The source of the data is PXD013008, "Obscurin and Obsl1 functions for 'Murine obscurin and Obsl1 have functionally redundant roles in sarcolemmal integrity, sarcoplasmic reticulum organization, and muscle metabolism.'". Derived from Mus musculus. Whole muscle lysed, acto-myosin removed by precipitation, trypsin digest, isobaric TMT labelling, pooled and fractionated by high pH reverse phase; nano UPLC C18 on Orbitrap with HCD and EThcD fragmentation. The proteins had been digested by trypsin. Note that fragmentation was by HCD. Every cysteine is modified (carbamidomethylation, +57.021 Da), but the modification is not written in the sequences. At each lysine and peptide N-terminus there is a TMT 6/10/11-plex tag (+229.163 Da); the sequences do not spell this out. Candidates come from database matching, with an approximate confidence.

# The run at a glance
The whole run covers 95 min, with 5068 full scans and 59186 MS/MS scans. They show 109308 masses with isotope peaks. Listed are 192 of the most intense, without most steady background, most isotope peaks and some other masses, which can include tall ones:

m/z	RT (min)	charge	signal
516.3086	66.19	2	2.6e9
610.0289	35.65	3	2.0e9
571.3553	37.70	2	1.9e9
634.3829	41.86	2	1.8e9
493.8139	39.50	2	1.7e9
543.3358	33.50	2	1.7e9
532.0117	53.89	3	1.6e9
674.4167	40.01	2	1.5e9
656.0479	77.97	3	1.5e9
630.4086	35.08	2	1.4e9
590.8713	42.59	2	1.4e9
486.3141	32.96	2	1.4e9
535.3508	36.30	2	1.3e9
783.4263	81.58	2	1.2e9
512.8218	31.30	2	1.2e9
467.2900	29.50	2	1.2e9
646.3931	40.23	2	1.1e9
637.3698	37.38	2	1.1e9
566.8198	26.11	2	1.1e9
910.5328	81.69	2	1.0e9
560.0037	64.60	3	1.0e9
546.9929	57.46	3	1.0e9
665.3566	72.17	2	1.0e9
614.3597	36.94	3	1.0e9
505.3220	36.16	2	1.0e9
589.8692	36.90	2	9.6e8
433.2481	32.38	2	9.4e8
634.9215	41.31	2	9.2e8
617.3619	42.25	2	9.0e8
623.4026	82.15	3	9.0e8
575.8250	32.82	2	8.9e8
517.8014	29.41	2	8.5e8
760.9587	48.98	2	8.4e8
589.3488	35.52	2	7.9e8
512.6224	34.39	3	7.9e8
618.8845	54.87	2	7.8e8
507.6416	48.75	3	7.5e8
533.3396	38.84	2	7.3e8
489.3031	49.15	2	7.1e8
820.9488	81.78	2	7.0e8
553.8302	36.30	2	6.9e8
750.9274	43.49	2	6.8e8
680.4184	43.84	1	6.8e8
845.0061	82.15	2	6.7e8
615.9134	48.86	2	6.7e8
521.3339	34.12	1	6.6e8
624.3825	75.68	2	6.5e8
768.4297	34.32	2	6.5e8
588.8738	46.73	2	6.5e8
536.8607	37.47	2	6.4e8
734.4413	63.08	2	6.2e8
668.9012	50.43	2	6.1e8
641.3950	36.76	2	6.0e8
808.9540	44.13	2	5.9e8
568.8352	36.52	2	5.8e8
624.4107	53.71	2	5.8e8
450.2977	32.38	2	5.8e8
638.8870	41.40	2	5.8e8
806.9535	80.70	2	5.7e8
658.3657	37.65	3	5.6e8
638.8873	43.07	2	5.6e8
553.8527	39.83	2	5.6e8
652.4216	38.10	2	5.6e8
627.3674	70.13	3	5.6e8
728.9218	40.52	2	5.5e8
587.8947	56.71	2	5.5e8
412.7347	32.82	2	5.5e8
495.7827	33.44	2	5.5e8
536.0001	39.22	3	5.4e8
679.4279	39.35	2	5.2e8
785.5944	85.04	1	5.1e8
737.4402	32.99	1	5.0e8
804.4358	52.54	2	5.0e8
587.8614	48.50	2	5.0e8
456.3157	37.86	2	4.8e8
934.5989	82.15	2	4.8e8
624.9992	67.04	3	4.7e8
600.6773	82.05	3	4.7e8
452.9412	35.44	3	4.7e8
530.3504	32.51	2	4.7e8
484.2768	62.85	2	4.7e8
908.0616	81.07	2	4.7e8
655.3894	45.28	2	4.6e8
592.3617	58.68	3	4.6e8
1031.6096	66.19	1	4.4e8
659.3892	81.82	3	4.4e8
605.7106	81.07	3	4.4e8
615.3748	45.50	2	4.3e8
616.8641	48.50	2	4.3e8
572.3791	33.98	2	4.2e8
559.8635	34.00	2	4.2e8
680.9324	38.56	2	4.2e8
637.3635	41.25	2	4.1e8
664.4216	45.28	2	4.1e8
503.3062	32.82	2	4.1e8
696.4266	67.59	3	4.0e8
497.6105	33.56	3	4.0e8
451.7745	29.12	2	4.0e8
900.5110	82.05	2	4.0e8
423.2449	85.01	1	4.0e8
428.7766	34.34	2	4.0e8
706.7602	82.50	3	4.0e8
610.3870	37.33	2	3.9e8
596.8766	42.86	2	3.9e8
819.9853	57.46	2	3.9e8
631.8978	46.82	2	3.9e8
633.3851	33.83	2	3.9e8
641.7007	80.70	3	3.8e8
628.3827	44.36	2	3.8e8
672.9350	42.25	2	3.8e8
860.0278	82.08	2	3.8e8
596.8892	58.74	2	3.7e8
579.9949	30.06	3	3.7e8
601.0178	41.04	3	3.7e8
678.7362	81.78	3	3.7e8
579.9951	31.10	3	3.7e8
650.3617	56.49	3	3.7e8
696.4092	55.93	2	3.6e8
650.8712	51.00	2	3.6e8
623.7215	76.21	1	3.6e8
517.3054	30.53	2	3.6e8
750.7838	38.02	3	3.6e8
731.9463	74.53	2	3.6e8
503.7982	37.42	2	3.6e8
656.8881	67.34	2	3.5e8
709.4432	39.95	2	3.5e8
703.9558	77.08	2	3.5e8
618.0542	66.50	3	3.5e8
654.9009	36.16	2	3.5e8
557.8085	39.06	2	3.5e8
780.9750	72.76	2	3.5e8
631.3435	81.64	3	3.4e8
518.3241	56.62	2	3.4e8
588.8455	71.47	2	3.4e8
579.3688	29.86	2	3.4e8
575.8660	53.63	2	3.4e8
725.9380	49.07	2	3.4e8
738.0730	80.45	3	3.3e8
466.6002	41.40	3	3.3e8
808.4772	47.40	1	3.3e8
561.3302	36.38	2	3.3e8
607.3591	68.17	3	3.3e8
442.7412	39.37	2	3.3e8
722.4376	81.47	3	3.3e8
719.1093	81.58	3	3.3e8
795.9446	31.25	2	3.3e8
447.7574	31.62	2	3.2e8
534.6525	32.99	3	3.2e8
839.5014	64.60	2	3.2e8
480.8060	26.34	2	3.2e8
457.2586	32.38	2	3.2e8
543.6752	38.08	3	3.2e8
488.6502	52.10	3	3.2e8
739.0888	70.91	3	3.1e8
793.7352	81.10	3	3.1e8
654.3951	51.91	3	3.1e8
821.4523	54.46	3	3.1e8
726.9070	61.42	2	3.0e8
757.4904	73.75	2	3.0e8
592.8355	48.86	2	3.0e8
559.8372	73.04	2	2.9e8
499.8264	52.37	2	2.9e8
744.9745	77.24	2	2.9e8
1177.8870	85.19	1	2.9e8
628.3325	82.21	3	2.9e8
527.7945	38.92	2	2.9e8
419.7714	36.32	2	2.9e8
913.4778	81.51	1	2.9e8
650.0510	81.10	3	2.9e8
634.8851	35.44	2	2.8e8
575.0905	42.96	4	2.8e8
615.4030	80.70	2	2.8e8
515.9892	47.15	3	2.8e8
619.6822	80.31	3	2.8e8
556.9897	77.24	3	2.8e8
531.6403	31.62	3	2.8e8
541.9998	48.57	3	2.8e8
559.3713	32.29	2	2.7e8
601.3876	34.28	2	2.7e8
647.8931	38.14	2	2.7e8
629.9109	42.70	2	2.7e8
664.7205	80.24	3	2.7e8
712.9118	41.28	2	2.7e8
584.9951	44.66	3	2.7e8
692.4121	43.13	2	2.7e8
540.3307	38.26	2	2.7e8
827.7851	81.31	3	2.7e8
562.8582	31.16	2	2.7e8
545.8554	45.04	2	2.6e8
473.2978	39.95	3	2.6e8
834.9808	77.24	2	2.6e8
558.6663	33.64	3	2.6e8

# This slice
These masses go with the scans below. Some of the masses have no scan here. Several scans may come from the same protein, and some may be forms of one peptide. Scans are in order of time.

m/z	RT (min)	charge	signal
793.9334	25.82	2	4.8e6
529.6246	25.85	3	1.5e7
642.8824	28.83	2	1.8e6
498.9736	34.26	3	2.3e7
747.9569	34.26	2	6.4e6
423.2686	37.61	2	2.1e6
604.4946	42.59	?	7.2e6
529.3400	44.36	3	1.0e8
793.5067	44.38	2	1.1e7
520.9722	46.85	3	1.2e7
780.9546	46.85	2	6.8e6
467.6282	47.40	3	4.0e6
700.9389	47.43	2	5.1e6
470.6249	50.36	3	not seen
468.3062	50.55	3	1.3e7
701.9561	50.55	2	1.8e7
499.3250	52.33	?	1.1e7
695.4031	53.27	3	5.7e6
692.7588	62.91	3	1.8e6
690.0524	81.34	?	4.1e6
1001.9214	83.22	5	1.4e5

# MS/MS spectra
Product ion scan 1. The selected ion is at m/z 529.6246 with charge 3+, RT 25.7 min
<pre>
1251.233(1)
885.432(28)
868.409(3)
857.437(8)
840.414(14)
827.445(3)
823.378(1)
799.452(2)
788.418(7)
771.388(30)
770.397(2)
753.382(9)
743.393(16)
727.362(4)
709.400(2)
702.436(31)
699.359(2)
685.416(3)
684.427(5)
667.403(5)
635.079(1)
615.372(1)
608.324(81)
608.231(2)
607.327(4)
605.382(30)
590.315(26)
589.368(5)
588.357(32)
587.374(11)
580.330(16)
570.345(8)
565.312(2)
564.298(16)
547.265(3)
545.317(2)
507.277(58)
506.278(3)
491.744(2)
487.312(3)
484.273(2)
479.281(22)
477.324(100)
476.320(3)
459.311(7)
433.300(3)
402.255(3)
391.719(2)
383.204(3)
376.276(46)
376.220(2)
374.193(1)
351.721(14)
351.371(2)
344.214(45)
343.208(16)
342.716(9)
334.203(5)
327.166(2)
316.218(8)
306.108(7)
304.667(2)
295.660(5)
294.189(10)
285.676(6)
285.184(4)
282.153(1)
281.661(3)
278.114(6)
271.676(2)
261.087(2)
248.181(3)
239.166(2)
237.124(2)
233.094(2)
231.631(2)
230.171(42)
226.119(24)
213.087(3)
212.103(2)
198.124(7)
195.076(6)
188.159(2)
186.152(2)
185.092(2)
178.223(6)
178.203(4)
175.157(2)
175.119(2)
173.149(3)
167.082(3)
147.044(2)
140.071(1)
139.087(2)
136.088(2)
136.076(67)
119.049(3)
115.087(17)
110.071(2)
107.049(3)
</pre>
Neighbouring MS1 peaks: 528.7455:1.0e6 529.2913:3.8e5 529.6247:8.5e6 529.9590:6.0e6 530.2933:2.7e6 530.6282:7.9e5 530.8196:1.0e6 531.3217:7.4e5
Peptide call: NYTYNPQTK
Match confidence: confident, 99%
From: Glycogenin-1 (Gyg1, Q9R062)
Matched peaks: 136.076 imm Y, 198.124 PQ-CO internal, 212.103 NP internal, 226.119 PQ internal, 230.171 cleaved tag, 239.166 y2²⁺, 278.114 YN internal, 294.189 y3-H2O²⁺, 316.218 a1, 327.166 PQT internal, 342.716 y4-H2O²⁺, 343.208 y4-NH3²⁺, 344.214 b1, 351.721 y4²⁺, 376.276 y1, 459.311 y2-H2O, 477.324 y2, 479.281 a2, 507.277 b2, 580.330 a3, 587.374 y3-H2O, 588.357 y3-NH3, 590.315 b3-H2O, 605.382 y3, 608.324 b3, 684.427 y4-H2O, 702.436 y4, 743.393 a4, 753.382 b4-H2O, 771.388 b4, 799.452 y5-NH3, 857.437 a5, 868.409 b5-NH3, 885.432 b5

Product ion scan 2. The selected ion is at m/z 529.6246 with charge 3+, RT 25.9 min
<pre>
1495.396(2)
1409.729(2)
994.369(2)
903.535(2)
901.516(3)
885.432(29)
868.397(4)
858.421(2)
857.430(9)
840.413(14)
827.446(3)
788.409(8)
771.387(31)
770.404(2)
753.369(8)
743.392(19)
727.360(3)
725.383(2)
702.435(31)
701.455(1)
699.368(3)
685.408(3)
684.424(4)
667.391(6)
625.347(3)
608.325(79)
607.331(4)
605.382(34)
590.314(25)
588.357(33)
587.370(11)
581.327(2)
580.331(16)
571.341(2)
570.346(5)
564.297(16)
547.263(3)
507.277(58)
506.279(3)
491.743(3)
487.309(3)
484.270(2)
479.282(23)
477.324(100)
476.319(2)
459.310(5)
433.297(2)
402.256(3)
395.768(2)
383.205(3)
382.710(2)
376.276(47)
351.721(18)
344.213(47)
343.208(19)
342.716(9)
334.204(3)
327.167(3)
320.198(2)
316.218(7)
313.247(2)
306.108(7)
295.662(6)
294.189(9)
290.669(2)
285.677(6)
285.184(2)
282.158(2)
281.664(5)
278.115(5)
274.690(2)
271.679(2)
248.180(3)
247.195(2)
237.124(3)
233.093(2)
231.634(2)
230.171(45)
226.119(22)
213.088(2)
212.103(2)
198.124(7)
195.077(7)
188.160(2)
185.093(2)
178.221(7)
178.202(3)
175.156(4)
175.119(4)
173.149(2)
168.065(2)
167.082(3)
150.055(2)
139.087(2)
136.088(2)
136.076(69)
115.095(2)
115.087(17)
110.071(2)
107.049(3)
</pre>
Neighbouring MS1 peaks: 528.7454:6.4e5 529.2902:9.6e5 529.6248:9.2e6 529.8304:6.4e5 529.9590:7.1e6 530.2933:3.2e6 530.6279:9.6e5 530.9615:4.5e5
Same precursor as scan 1 and at about the same time. Recurring here: that scan's b3, b4, b5, y1, y2, y3, y4 and y4²⁺.
Peptide call: NYTYNPQTK
Match confidence: confident, 99%
From: Glycogenin-1 (Gyg1, Q9R062)
Matched peaks: 136.076 imm Y, 198.124 PQ-CO internal, 212.103 NP internal, 226.119 PQ internal, 230.171 cleaved tag, 278.115 YN internal, 294.189 y3-H2O²⁺, 316.218 a1, 327.167 PQT internal, 342.716 y4-H2O²⁺, 343.208 y4-NH3²⁺, 344.213 b1, 351.721 y4²⁺, 376.276 y1, 459.310 y2-H2O, 477.324 y2, 479.282 a2, 507.277 b2, 580.331 a3, 587.370 y3-H2O, 588.357 y3-NH3, 590.314 b3-H2O, 605.382 y3, 608.325 b3, 684.424 y4-H2O, 685.408 y4-NH3, 702.435 y4, 743.392 a4, 771.387 b4, 868.397 b5-NH3, 885.432 b5

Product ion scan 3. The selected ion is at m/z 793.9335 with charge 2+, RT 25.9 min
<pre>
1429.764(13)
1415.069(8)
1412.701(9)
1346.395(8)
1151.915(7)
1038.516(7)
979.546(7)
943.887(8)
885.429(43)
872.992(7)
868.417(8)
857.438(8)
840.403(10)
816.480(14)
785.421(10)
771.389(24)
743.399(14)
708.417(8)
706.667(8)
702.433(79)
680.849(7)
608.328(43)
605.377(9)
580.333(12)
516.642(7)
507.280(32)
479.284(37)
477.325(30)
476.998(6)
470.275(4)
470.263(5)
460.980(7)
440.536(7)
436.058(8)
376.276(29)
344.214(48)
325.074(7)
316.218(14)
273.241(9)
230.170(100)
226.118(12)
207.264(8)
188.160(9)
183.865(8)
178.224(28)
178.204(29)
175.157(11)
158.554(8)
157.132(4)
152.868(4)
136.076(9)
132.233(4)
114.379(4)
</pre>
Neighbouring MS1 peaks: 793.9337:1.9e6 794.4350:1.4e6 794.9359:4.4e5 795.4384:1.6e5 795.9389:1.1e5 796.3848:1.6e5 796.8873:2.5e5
Same neutral mass as scan 1, in a different charge state and at about the same time. Recurring here: scan 1's b2, b3, b4, b5, y1, y2, y3 and y4.
Peptide call: NYTYNPQTK
Match confidence: confident, 99%
From: Glycogenin-1 (Gyg1, Q9R062)
Matched peaks: 136.076 imm Y, 226.118 PQ internal, 230.170 cleaved tag, 316.218 a1, 344.214 b1, 376.276 y1, 477.325 y2, 479.284 a2, 507.280 b2, 580.333 a3, 605.377 y3, 608.328 b3, 702.433 y4, 743.399 a4, 771.389 b4, 785.421 p-NH3²⁺, 816.480 y5, 857.438 a5, 868.417 b5-NH3, 885.429 b5, 979.546 y6

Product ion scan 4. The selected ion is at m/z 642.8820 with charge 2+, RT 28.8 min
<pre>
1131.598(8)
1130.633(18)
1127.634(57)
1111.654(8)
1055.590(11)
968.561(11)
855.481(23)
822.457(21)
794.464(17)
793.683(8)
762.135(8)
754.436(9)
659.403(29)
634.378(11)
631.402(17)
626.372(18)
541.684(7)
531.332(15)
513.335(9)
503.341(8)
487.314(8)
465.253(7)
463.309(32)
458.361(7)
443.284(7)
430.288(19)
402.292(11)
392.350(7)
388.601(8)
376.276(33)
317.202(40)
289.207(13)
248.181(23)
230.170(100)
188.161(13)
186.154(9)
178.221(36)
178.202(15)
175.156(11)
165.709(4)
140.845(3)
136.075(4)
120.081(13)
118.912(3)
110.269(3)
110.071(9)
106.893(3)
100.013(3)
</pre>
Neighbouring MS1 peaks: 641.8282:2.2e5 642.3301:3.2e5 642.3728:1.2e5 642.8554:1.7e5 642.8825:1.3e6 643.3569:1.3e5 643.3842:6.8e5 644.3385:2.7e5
Peptide call: SLTQYSK
Match confidence: confident, 99%
From: Glycogenin-1 (Gyg1, Q9R062)
Matched peaks: 136.075 imm Y, 230.170 cleaved tag, 289.207 a1, 317.202 b1, 376.276 y1, 402.292 a2, 430.288 b2, 463.309 y2, 503.341 a3, 531.332 b3, 626.372 y3, 631.402 a4, 634.378 p-NH3²⁺, 659.403 b4, 754.436 y4, 794.464 a5, 822.457 b5, 855.481 y5, 968.561 y6

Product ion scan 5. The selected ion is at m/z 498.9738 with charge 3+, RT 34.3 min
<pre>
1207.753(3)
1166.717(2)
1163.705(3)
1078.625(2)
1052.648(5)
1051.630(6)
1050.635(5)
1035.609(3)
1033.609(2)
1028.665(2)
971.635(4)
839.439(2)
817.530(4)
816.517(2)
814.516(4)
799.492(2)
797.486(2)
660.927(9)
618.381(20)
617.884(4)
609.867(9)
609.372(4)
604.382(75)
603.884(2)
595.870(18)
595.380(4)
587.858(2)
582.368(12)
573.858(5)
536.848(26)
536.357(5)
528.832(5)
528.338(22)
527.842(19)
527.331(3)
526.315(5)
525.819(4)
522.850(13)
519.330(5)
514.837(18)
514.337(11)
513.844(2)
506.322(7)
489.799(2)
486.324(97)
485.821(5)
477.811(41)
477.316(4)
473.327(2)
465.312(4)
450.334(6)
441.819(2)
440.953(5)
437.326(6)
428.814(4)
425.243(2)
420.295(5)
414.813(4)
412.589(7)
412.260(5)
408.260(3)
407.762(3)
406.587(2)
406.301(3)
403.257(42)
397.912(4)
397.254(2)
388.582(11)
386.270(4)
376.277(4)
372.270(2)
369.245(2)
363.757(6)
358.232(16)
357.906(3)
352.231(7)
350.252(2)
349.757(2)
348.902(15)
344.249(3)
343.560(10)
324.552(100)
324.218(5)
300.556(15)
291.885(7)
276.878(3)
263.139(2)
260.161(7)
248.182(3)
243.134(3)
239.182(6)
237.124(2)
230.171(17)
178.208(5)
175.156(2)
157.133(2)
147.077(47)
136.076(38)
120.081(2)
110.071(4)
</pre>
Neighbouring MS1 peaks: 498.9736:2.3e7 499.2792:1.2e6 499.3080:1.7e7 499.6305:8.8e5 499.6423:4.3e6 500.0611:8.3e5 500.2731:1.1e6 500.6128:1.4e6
Peptide call: RKLDTYLQ
Match confidence: confident, 99%
From: Glycogenin-1 (Gyg1, Q9R062)
Matched peaks: 136.076 imm Y, 147.077 y1, 230.171 cleaved tag, 243.134 y2-NH3, 260.161 y2, 363.757 b2-NH3²⁺, 372.270 b2²⁺, 386.270 b1, 420.295 b3-NH3²⁺, 428.814 b3²⁺, 477.316 b4-H2O²⁺, 477.811 b4-NH3²⁺, 486.324 b4²⁺, 527.842 b5-H2O²⁺, 528.338 b5-NH3²⁺, 536.848 b5²⁺, 609.372 b6-H2O²⁺, 609.867 b6-NH3²⁺, 618.381 b6²⁺, 971.635 b4

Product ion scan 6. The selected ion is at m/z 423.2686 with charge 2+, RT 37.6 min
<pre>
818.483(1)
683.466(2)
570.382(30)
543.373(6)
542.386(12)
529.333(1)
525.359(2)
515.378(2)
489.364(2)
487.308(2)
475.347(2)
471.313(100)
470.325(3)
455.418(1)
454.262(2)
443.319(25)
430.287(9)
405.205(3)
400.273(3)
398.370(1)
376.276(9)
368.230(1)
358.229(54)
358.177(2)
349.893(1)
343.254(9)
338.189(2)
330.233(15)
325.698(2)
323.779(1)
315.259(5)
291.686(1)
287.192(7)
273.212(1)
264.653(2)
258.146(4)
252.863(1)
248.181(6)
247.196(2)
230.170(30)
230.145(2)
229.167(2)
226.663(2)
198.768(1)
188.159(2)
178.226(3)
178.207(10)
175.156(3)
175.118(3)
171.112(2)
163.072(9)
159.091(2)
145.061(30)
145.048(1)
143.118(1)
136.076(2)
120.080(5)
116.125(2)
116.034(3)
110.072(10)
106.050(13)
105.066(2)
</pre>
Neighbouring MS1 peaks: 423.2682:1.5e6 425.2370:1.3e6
Peptide call: GALVLGS
Match confidence: confident, 98%
From: Glycogenin-1 (Gyg1, Q9R062)
Matched peaks: 106.050 y1, 143.118 LG-CO internal, 145.061 y2-H2O, 163.072 y2, 171.112 LG internal, 230.170 cleaved tag, 258.146 y3-H2O, 287.192 b1, 330.233 a2, 358.229 b2, 443.319 a3, 471.313 b3, 542.386 a4, 570.382 b4, 683.466 b5

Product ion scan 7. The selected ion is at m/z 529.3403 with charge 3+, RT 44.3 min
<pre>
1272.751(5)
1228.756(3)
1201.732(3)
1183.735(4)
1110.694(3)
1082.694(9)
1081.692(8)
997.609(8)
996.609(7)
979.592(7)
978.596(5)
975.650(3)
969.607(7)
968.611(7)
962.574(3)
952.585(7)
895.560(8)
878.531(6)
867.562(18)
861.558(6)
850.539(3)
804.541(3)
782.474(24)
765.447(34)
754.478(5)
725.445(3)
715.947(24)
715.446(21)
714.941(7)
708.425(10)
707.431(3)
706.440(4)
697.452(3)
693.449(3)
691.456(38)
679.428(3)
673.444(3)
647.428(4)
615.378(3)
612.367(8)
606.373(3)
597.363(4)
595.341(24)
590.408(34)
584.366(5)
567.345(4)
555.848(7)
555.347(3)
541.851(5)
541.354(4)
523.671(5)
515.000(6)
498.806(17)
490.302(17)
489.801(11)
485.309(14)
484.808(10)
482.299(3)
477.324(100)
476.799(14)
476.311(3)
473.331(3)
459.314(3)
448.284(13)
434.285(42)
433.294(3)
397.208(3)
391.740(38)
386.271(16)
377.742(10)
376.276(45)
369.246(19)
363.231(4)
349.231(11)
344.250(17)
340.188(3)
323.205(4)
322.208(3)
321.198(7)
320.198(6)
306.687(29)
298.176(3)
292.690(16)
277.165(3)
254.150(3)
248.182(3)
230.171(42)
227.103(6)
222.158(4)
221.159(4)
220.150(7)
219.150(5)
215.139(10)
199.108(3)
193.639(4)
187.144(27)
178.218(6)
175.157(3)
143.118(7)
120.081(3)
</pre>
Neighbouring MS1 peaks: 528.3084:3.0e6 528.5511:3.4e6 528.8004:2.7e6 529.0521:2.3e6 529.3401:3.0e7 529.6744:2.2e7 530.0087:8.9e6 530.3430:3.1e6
Peptide call: RPELGITLTK
Match confidence: confident, 99%
From: Glycogenin-1 (Gyg1, Q9R062)
Matched peaks: 187.144 IT-CO internal, 193.639 b1²⁺, 199.108 PE-CO internal, 215.139 IT internal, 227.103 PE internal, 230.171 cleaved tag, 298.176 b3-NH3²⁺, 306.687 b3²⁺, 340.188 PEL internal, 363.231 b4²⁺, 376.276 y1, 386.271 b1, 391.740 b5²⁺, 397.208 PELG internal, 448.284 b6²⁺, 459.314 y2-H2O, 477.324 y2, 489.801 b7-H2O²⁺, 498.806 b7²⁺, 555.347 b8²⁺, 590.408 y3, 595.341 b3-NH3, 597.363 b9-NH3²⁺, 612.367 b3, 673.444 y4-H2O, 691.456 y4, 697.452 a4, 708.425 b4-NH3, 725.445 b4, 754.478 a5, 765.447 b5-NH3, 782.474 b5, 804.541 y5, 861.558 y6, 867.562 a6, 878.531 b6-NH3, 895.560 b6, 968.611 a7, 969.607 a7 13C, 978.596 b7-H2O, 996.609 b7, 997.609 b7 13C

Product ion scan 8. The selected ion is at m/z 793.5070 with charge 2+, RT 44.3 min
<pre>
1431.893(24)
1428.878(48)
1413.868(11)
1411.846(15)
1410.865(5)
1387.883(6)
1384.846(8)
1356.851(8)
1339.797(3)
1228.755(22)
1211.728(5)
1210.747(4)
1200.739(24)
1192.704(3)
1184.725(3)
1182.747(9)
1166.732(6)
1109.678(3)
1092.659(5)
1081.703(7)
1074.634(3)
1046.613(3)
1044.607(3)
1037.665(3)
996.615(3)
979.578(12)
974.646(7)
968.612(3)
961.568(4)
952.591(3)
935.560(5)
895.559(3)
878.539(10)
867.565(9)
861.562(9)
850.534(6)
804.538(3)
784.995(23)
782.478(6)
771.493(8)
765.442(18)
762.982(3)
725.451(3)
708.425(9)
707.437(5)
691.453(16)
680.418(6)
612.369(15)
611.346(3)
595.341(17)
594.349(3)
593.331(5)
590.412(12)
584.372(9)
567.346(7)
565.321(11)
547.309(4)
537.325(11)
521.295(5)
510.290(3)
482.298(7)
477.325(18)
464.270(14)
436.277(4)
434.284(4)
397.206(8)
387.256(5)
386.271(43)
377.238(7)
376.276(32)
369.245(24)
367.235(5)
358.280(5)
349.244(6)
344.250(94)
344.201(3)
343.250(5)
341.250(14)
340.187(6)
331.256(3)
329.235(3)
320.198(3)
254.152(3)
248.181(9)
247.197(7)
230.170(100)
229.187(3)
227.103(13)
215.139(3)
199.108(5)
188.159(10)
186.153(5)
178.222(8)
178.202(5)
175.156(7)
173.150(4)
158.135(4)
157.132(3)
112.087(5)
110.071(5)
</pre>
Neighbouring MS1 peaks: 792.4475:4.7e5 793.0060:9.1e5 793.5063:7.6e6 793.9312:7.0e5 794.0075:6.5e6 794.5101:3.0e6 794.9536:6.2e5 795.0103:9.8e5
Same neutral mass as scan 7, at another charge and at about the same time. The peaks in common include that scan's b6, b7, y1, y2, y3, y4, y5 and y6.
Peptide call: RPELGITLTK
Match confidence: confident, 99%
From: Glycogenin-1 (Gyg1, Q9R062)
Matched peaks: 112.087 imm R-NH3, 230.170 cleaved tag, 340.187 PEL internal, 358.280 a1, 376.276 y1, 386.271 b1, 397.206 PELG internal, 477.325 y2, 510.290 PELGI internal, 584.372 a3, 590.412 y3, 594.349 b3-H2O, 595.341 b3-NH3, 611.346 PELGIT internal, 612.369 b3, 691.453 y4, 707.437 b4-H2O, 708.425 b4-NH3, 725.451 b4, 765.442 b5-NH3, 782.478 b5, 784.995 p-NH3²⁺, 804.538 y5, 861.562 y6, 867.565 a6, 878.539 b6-NH3, 895.559 b6, 968.612 a7, 974.646 y7, 979.578 b7-NH3, 996.615 b7, 1092.659 b8-NH3, 1109.678 b8, 1182.747 y9-H2O, 1200.739 y9, 1210.747 b9

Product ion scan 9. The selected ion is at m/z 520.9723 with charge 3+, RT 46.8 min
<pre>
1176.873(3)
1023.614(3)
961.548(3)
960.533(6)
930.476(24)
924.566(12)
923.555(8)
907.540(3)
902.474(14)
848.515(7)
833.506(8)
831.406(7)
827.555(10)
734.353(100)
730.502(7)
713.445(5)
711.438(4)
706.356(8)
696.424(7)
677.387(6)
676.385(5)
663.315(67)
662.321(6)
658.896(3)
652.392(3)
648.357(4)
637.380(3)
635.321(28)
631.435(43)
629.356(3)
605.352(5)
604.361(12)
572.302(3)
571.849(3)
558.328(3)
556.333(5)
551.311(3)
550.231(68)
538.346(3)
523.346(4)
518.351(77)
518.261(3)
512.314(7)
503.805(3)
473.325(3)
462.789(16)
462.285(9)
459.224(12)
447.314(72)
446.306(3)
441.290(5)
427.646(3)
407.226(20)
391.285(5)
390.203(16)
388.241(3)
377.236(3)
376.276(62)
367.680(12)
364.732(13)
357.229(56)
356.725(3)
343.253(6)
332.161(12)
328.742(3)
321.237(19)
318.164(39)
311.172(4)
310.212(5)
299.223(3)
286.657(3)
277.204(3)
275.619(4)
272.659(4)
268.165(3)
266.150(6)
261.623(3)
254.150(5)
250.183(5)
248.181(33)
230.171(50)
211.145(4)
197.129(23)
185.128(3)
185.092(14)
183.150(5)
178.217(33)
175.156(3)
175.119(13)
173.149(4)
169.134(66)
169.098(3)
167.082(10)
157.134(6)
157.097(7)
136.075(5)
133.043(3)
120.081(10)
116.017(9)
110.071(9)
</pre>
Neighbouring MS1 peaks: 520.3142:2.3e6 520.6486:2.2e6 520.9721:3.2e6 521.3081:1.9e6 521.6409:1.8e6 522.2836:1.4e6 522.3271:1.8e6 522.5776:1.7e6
Peptide call: CCIAPVLAAK
Match confidence: confident, 99%
From: Glutamine amidotransferase-like class 1 domain-containing protein 3, mitochondrial (Gatd3, Q9D172)
Matched peaks: 133.043 imm C(cam), 157.134 IA-CO internal, 169.098 AP internal, 169.134 PV-CO internal, 185.128 IA internal, 197.129 PV internal, 230.171 cleaved tag, 268.165 APV internal, 310.212 PVL internal, 376.276 y1, 390.203 b1, 441.290 y7-NH3²⁺, 447.314 y2, 518.351 y3, 550.231 b2, 631.435 y4, 635.321 a3, 663.315 b3, 706.356 a4, 730.502 y5, 734.353 b4, 827.555 y6, 831.406 b5, 902.474 a6, 930.476 b6

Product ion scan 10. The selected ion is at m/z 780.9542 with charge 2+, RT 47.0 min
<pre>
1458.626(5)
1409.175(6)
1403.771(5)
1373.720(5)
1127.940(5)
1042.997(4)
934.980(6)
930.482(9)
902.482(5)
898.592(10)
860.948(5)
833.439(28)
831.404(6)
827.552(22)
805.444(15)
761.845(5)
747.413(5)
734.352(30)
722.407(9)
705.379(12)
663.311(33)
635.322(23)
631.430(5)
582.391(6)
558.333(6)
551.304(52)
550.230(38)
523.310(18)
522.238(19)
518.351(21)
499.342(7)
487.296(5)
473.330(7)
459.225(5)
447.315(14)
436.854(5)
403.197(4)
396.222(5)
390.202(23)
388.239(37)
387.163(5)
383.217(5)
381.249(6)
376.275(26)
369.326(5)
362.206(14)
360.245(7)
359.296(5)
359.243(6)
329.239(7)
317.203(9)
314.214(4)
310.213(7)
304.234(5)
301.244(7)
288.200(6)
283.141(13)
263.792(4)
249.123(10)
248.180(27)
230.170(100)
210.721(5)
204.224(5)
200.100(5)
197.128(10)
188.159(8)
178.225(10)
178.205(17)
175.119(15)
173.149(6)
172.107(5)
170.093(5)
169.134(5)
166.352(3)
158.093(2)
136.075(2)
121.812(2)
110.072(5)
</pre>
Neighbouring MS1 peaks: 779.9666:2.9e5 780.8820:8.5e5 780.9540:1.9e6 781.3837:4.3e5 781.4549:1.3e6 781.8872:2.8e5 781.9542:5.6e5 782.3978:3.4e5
The same neutral mass as scan 9, in a different charge state and at about the same time. Recurring here: scan 9's b4, b5, b6, y1, y2, y3, y4 and y6.
Peptide call: CCIAPVLAAK
Match confidence: confident, 99%
From: Glutamine amidotransferase-like class 1 domain-containing protein 3, mitochondrial (Gatd3, Q9D172)
Matched peaks: 230.170 cleaved tag, 310.213 PVL internal, 359.243 y1-NH3, 362.206 a1, 376.275 y1, 381.249 IAPV internal, 390.202 b1, 447.315 y2, 518.351 y3, 522.238 a2, 550.230 b2, 631.430 y4, 635.322 a3, 663.311 b3, 734.352 b4, 827.552 y6, 831.404 b5, 898.592 y7, 902.482 a6, 930.482 b6

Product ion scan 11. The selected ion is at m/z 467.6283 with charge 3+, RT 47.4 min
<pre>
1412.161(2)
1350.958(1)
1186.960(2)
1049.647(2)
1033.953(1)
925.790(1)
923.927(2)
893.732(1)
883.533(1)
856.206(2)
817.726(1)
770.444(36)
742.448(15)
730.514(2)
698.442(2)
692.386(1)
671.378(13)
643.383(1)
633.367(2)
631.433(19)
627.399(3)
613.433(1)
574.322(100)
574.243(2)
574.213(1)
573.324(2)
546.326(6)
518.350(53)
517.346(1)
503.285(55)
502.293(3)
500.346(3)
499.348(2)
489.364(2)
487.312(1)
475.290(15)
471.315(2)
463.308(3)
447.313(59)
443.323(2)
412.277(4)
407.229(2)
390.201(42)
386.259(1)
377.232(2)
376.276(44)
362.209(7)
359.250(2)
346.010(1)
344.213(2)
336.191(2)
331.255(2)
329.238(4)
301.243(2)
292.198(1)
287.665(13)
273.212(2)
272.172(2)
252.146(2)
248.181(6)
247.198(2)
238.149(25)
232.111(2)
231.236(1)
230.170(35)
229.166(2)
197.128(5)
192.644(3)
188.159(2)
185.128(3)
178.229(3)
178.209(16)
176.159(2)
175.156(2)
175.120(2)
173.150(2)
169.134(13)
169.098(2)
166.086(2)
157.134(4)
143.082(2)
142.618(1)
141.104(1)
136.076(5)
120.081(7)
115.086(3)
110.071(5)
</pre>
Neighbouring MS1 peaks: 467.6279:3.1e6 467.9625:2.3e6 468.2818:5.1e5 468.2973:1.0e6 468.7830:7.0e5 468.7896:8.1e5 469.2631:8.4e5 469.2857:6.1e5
Against scan 10, this peptide measures about 160.03 Da lighter. Recurring here: scan 10's b1, y1, y2, y3 and y4. Moved by the same mass: scan 10's b3 to 503.285 (b2 here), b4 to 574.322 (b3 here), b5 to 671.378 (b4 here), b6 to 770.444 (b5 here).
Peptide call: CIAPVLAAK
Match confidence: confident, 99%
From: Glutamine amidotransferase-like class 1 domain-containing protein 3, mitochondrial (Gatd3, Q9D172)
Matched peaks: 115.086 AA-CO internal, 141.104 AP-CO internal, 143.082 AA internal, 157.134 IA-CO internal, 169.098 AP internal, 169.134 PV-CO internal, 185.128 IA internal, 197.128 PV internal, 230.170 cleaved tag, 359.250 y1-NH3, 362.209 a1, 376.276 y1, 390.201 b1, 447.313 y2, 475.290 a2, 503.285 b2, 518.350 y3, 546.326 a3, 574.322 b3, 631.433 y4, 643.383 a4, 671.378 b4, 742.448 a5, 770.444 b5, 883.533 b6

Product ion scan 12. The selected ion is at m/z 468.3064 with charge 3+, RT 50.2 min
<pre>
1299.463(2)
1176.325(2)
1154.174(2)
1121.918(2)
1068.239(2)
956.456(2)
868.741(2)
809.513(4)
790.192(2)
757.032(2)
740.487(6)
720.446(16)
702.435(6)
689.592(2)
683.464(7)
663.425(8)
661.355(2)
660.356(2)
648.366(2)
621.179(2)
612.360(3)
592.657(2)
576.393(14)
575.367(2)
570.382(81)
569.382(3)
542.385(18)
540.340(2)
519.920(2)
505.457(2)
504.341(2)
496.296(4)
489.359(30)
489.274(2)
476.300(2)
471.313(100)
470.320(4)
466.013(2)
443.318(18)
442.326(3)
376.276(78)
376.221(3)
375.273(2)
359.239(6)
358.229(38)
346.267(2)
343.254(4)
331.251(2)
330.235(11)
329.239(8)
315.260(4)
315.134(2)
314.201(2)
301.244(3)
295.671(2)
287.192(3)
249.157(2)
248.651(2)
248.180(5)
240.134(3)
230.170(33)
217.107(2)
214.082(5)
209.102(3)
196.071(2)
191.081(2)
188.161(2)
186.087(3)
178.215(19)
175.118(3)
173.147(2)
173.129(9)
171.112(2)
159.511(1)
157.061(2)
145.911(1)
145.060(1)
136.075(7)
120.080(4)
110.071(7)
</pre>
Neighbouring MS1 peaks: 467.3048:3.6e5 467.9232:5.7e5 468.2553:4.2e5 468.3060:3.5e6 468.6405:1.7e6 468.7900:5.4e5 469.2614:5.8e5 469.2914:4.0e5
Relative to scan 6, this peptide measures about 557.37 Da heavier. Shared peaks include that scan's b1, b2, b3, b4 and b5. Shifted by that mass: scan 6's y1 to 663.425 (y4 here), y2 to 720.446 (y5 here).
Peptide call: GALVLGSSLK
Match confidence: confident, 99%
From: Glycogenin-1 (Gyg1, Q9R062)
Matched peaks: 145.060 GS internal, 171.112 LG internal, 230.170 cleaved tag, 287.192 b1, 330.235 a2, 358.229 b2, 376.276 y1, 443.318 a3, 471.313 b3, 489.359 y2, 542.385 a4, 570.382 b4, 576.393 y3, 663.425 y4, 683.464 b5, 702.435 y5-H2O, 720.446 y5, 740.487 b6, 809.513 b7-H2O

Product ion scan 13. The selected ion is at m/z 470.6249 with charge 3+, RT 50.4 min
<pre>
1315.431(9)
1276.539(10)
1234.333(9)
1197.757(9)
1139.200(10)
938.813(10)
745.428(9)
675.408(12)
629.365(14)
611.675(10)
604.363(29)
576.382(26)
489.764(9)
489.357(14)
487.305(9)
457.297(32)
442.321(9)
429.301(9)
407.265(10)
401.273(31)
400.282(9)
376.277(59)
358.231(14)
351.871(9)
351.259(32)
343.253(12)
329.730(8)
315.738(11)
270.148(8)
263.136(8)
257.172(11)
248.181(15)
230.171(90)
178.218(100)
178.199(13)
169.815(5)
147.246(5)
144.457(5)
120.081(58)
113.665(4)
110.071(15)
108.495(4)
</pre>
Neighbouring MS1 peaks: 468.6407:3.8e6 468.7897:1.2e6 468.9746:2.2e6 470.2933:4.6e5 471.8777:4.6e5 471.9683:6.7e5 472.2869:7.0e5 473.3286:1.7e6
Peptide call: LGGFASASLK selected as M+1
Match confidence: confident, 99%
From: GPI-linked NAD(P)(+)--arginine ADP-ribosyltransferase 1 (Art1, Q60935)
Matched peaks: 120.081 imm F, 230.171 cleaved tag, 343.253 b1, 376.277 y1, 400.282 b2, 429.301 a3, 457.297 b3, 489.357 y2, 576.382 y3, 604.363 b4, 675.408 b5

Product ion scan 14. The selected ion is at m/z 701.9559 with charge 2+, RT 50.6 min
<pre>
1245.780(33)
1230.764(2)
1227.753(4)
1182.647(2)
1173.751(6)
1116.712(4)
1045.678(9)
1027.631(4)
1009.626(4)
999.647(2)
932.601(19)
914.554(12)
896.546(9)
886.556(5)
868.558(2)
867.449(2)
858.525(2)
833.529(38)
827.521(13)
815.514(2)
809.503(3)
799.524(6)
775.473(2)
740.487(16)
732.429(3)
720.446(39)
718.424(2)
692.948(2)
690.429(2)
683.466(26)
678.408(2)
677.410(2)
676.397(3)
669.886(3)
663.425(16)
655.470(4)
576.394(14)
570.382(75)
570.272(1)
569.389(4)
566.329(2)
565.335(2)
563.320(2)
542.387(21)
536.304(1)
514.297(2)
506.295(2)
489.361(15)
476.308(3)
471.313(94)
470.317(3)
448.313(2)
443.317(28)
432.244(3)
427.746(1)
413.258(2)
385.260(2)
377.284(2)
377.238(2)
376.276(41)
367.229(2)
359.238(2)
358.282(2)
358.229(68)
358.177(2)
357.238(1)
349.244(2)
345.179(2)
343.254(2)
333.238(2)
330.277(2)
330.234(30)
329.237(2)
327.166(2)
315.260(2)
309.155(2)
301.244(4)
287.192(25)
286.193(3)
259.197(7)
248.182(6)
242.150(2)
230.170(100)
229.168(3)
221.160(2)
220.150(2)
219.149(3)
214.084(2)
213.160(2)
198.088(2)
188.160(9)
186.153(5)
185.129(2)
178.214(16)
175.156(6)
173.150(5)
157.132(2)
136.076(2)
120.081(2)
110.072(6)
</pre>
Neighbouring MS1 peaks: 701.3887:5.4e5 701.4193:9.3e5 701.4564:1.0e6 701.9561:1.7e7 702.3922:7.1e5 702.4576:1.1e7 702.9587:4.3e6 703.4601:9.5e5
The same neutral mass as scan 12, in a different charge state and at about the same time. Recurring here: scan 12's b4, b5, b6, y1, y2, y3, y4 and y5.
Peptide call: GALVLGSSLK
Match confidence: confident, 99%
From: Glycogenin-1 (Gyg1, Q9R062)
Matched peaks: 157.132 AL-CO internal, 185.129 AL internal, 213.160 LV internal, 230.170 cleaved tag, 259.197 a1, 287.192 b1, 330.234 a2, 345.179 LGSS internal, 358.229 b2, 376.276 y1, 443.317 a3, 471.313 b3, 489.361 y2, 542.387 a4, 570.382 b4, 576.394 y3, 655.470 a5, 663.425 y4, 683.466 b5, 692.948 p-H2O²⁺, 720.446 y5, 740.487 b6, 799.524 a7, 809.503 b7-H2O, 815.514 y6-H2O, 827.521 b7, 833.529 y6, 886.556 a8, 896.546 b8-H2O, 914.554 b8, 932.601 y7, 999.647 a9, 1009.626 b9-H2O, 1027.631 b9, 1045.678 y8, 1116.712 y9

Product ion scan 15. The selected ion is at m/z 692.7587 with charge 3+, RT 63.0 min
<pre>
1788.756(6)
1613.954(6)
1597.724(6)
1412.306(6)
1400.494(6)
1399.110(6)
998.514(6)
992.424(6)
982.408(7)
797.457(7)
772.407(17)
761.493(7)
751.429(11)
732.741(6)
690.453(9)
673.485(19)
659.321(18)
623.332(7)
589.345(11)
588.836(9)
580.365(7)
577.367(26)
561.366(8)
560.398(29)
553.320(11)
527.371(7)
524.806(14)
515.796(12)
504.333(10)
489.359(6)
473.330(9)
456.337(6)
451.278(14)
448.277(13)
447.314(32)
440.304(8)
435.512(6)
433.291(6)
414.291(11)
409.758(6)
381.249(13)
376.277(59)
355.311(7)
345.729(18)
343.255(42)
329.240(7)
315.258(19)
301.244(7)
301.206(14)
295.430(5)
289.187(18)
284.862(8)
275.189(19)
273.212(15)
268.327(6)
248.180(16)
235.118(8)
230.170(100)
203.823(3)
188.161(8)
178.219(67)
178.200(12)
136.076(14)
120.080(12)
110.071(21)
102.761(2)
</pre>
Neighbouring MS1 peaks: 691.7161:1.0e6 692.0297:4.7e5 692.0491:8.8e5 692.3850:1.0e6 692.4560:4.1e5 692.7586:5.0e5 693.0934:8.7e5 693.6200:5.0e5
Peptide call: LPHLAGTEQNLLLAK
Match confidence: confident, 99%
From: N-acetylated-alpha-linked acidic dipeptidase 2 (Naalad2, Q9CZR2)
Matched peaks: 110.071 imm H, 230.170 cleaved tag, 235.118 PH internal, 289.187 b3²⁺, 315.258 a1, 343.255 b1, 345.729 b4²⁺, 376.277 y1, 381.249 b5²⁺, 409.758 b6²⁺, 440.304 b2, 447.314 y2, 451.278 b7-H2O²⁺, 515.796 b8-H2O²⁺, 524.806 b8²⁺, 560.398 y3, 577.367 b3, 588.836 b9²⁺, 673.485 y4, 690.453 b4, 761.493 b5

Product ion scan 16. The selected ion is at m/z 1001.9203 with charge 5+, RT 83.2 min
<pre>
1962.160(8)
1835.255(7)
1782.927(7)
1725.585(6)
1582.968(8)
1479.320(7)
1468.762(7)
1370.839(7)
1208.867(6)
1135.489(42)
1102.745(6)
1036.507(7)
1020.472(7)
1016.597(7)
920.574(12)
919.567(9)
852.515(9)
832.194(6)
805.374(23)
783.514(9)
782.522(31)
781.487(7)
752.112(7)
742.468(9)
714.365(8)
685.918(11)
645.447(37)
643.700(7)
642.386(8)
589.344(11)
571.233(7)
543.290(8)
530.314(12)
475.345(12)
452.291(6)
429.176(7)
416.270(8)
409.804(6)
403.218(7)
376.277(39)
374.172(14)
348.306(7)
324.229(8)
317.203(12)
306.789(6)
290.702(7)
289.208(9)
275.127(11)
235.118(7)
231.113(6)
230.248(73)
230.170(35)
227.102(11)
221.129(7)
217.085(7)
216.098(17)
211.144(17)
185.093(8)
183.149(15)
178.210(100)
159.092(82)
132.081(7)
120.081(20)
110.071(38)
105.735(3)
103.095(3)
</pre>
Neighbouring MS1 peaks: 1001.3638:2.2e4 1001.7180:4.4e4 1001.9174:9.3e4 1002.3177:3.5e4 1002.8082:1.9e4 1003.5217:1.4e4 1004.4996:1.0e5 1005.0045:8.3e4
Peptide call: SVNCDSQDPTVSHPEFLNLWWDTFTTNVLPLLQHHGLVK selected as M+2
Match confidence: fairly confident, 85%
From: Glycogenin-1 (Gyg1, Q9R062)
Matched peaks: 110.071 imm H, 120.081 imm F, 159.092 imm W, 183.149 LP-CO internal, 211.144 LP internal, 216.098 SQ internal, 227.102 PE internal, 230.170 cleaved tag, 235.118 HP internal, 275.127 HH internal, 289.208 a1, 317.203 b1, 324.229 LPL internal, 374.172 PEF internal, 376.277 y1, 416.270 b2, 475.345 y2, 530.314 b3, 589.344 PLLQH internal, 645.447 y4, 685.918 y10²⁺, 742.468 y11²⁺, 805.374 b5, 919.567 y6, 920.574 y6 13C, 1020.472 b7, 1135.489 b8, 1370.839 y10, 1479.320 y23-NH3²⁺

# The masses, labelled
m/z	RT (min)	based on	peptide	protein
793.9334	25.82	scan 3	NYTYNPQTK	Gyg1
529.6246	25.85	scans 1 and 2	NYTYNPQTK	Gyg1
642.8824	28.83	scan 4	SLTQYSK	Gyg1
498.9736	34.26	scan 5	RKLDTYLQ	Gyg1
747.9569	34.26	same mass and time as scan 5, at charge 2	RKLDTYLQ	Gyg1
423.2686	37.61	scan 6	GALVLGS	Gyg1
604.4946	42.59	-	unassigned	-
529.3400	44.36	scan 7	RPELGITLTK	Gyg1
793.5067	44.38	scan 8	RPELGITLTK	Gyg1
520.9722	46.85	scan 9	CCIAPVLAAK	Gatd3
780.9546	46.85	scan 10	CCIAPVLAAK	Gatd3
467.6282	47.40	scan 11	CIAPVLAAK	Gatd3
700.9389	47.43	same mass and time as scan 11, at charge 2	CIAPVLAAK	Gatd3
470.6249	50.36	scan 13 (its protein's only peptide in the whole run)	LGGFASASLK selected as M+1	Art1 (rests on one peptide)
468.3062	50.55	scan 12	GALVLGSSLK	Gyg1
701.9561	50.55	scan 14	GALVLGSSLK	Gyg1
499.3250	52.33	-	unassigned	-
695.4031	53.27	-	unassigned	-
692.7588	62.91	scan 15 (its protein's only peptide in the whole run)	LPHLAGTEQNLLLAK	Naalad2 (rests on one peptide)
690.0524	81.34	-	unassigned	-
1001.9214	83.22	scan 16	SVNCDSQDPTVSHPEFLNLWWDTFTTNVLPLLQHHGLVK selected as M+2	Gyg1

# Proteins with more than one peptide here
- Scans 1, 2, 3, 4, 5, 6, 7, 8, 12, 14 and 16: 7 peptides of Glycogenin-1 (Gyg1, Q9R062). These scans cover residues 18-27, 77-86, 91-97, 221-268 and 326-333 of its 333 residues.
- Scans 9, 10 and 11: 2 peptides of Glutamine amidotransferase-like class 1 domain-containing protein 3, mitochondrial (Gatd3, Q9D172). These scans cover residues 174-183 of its 266 residues.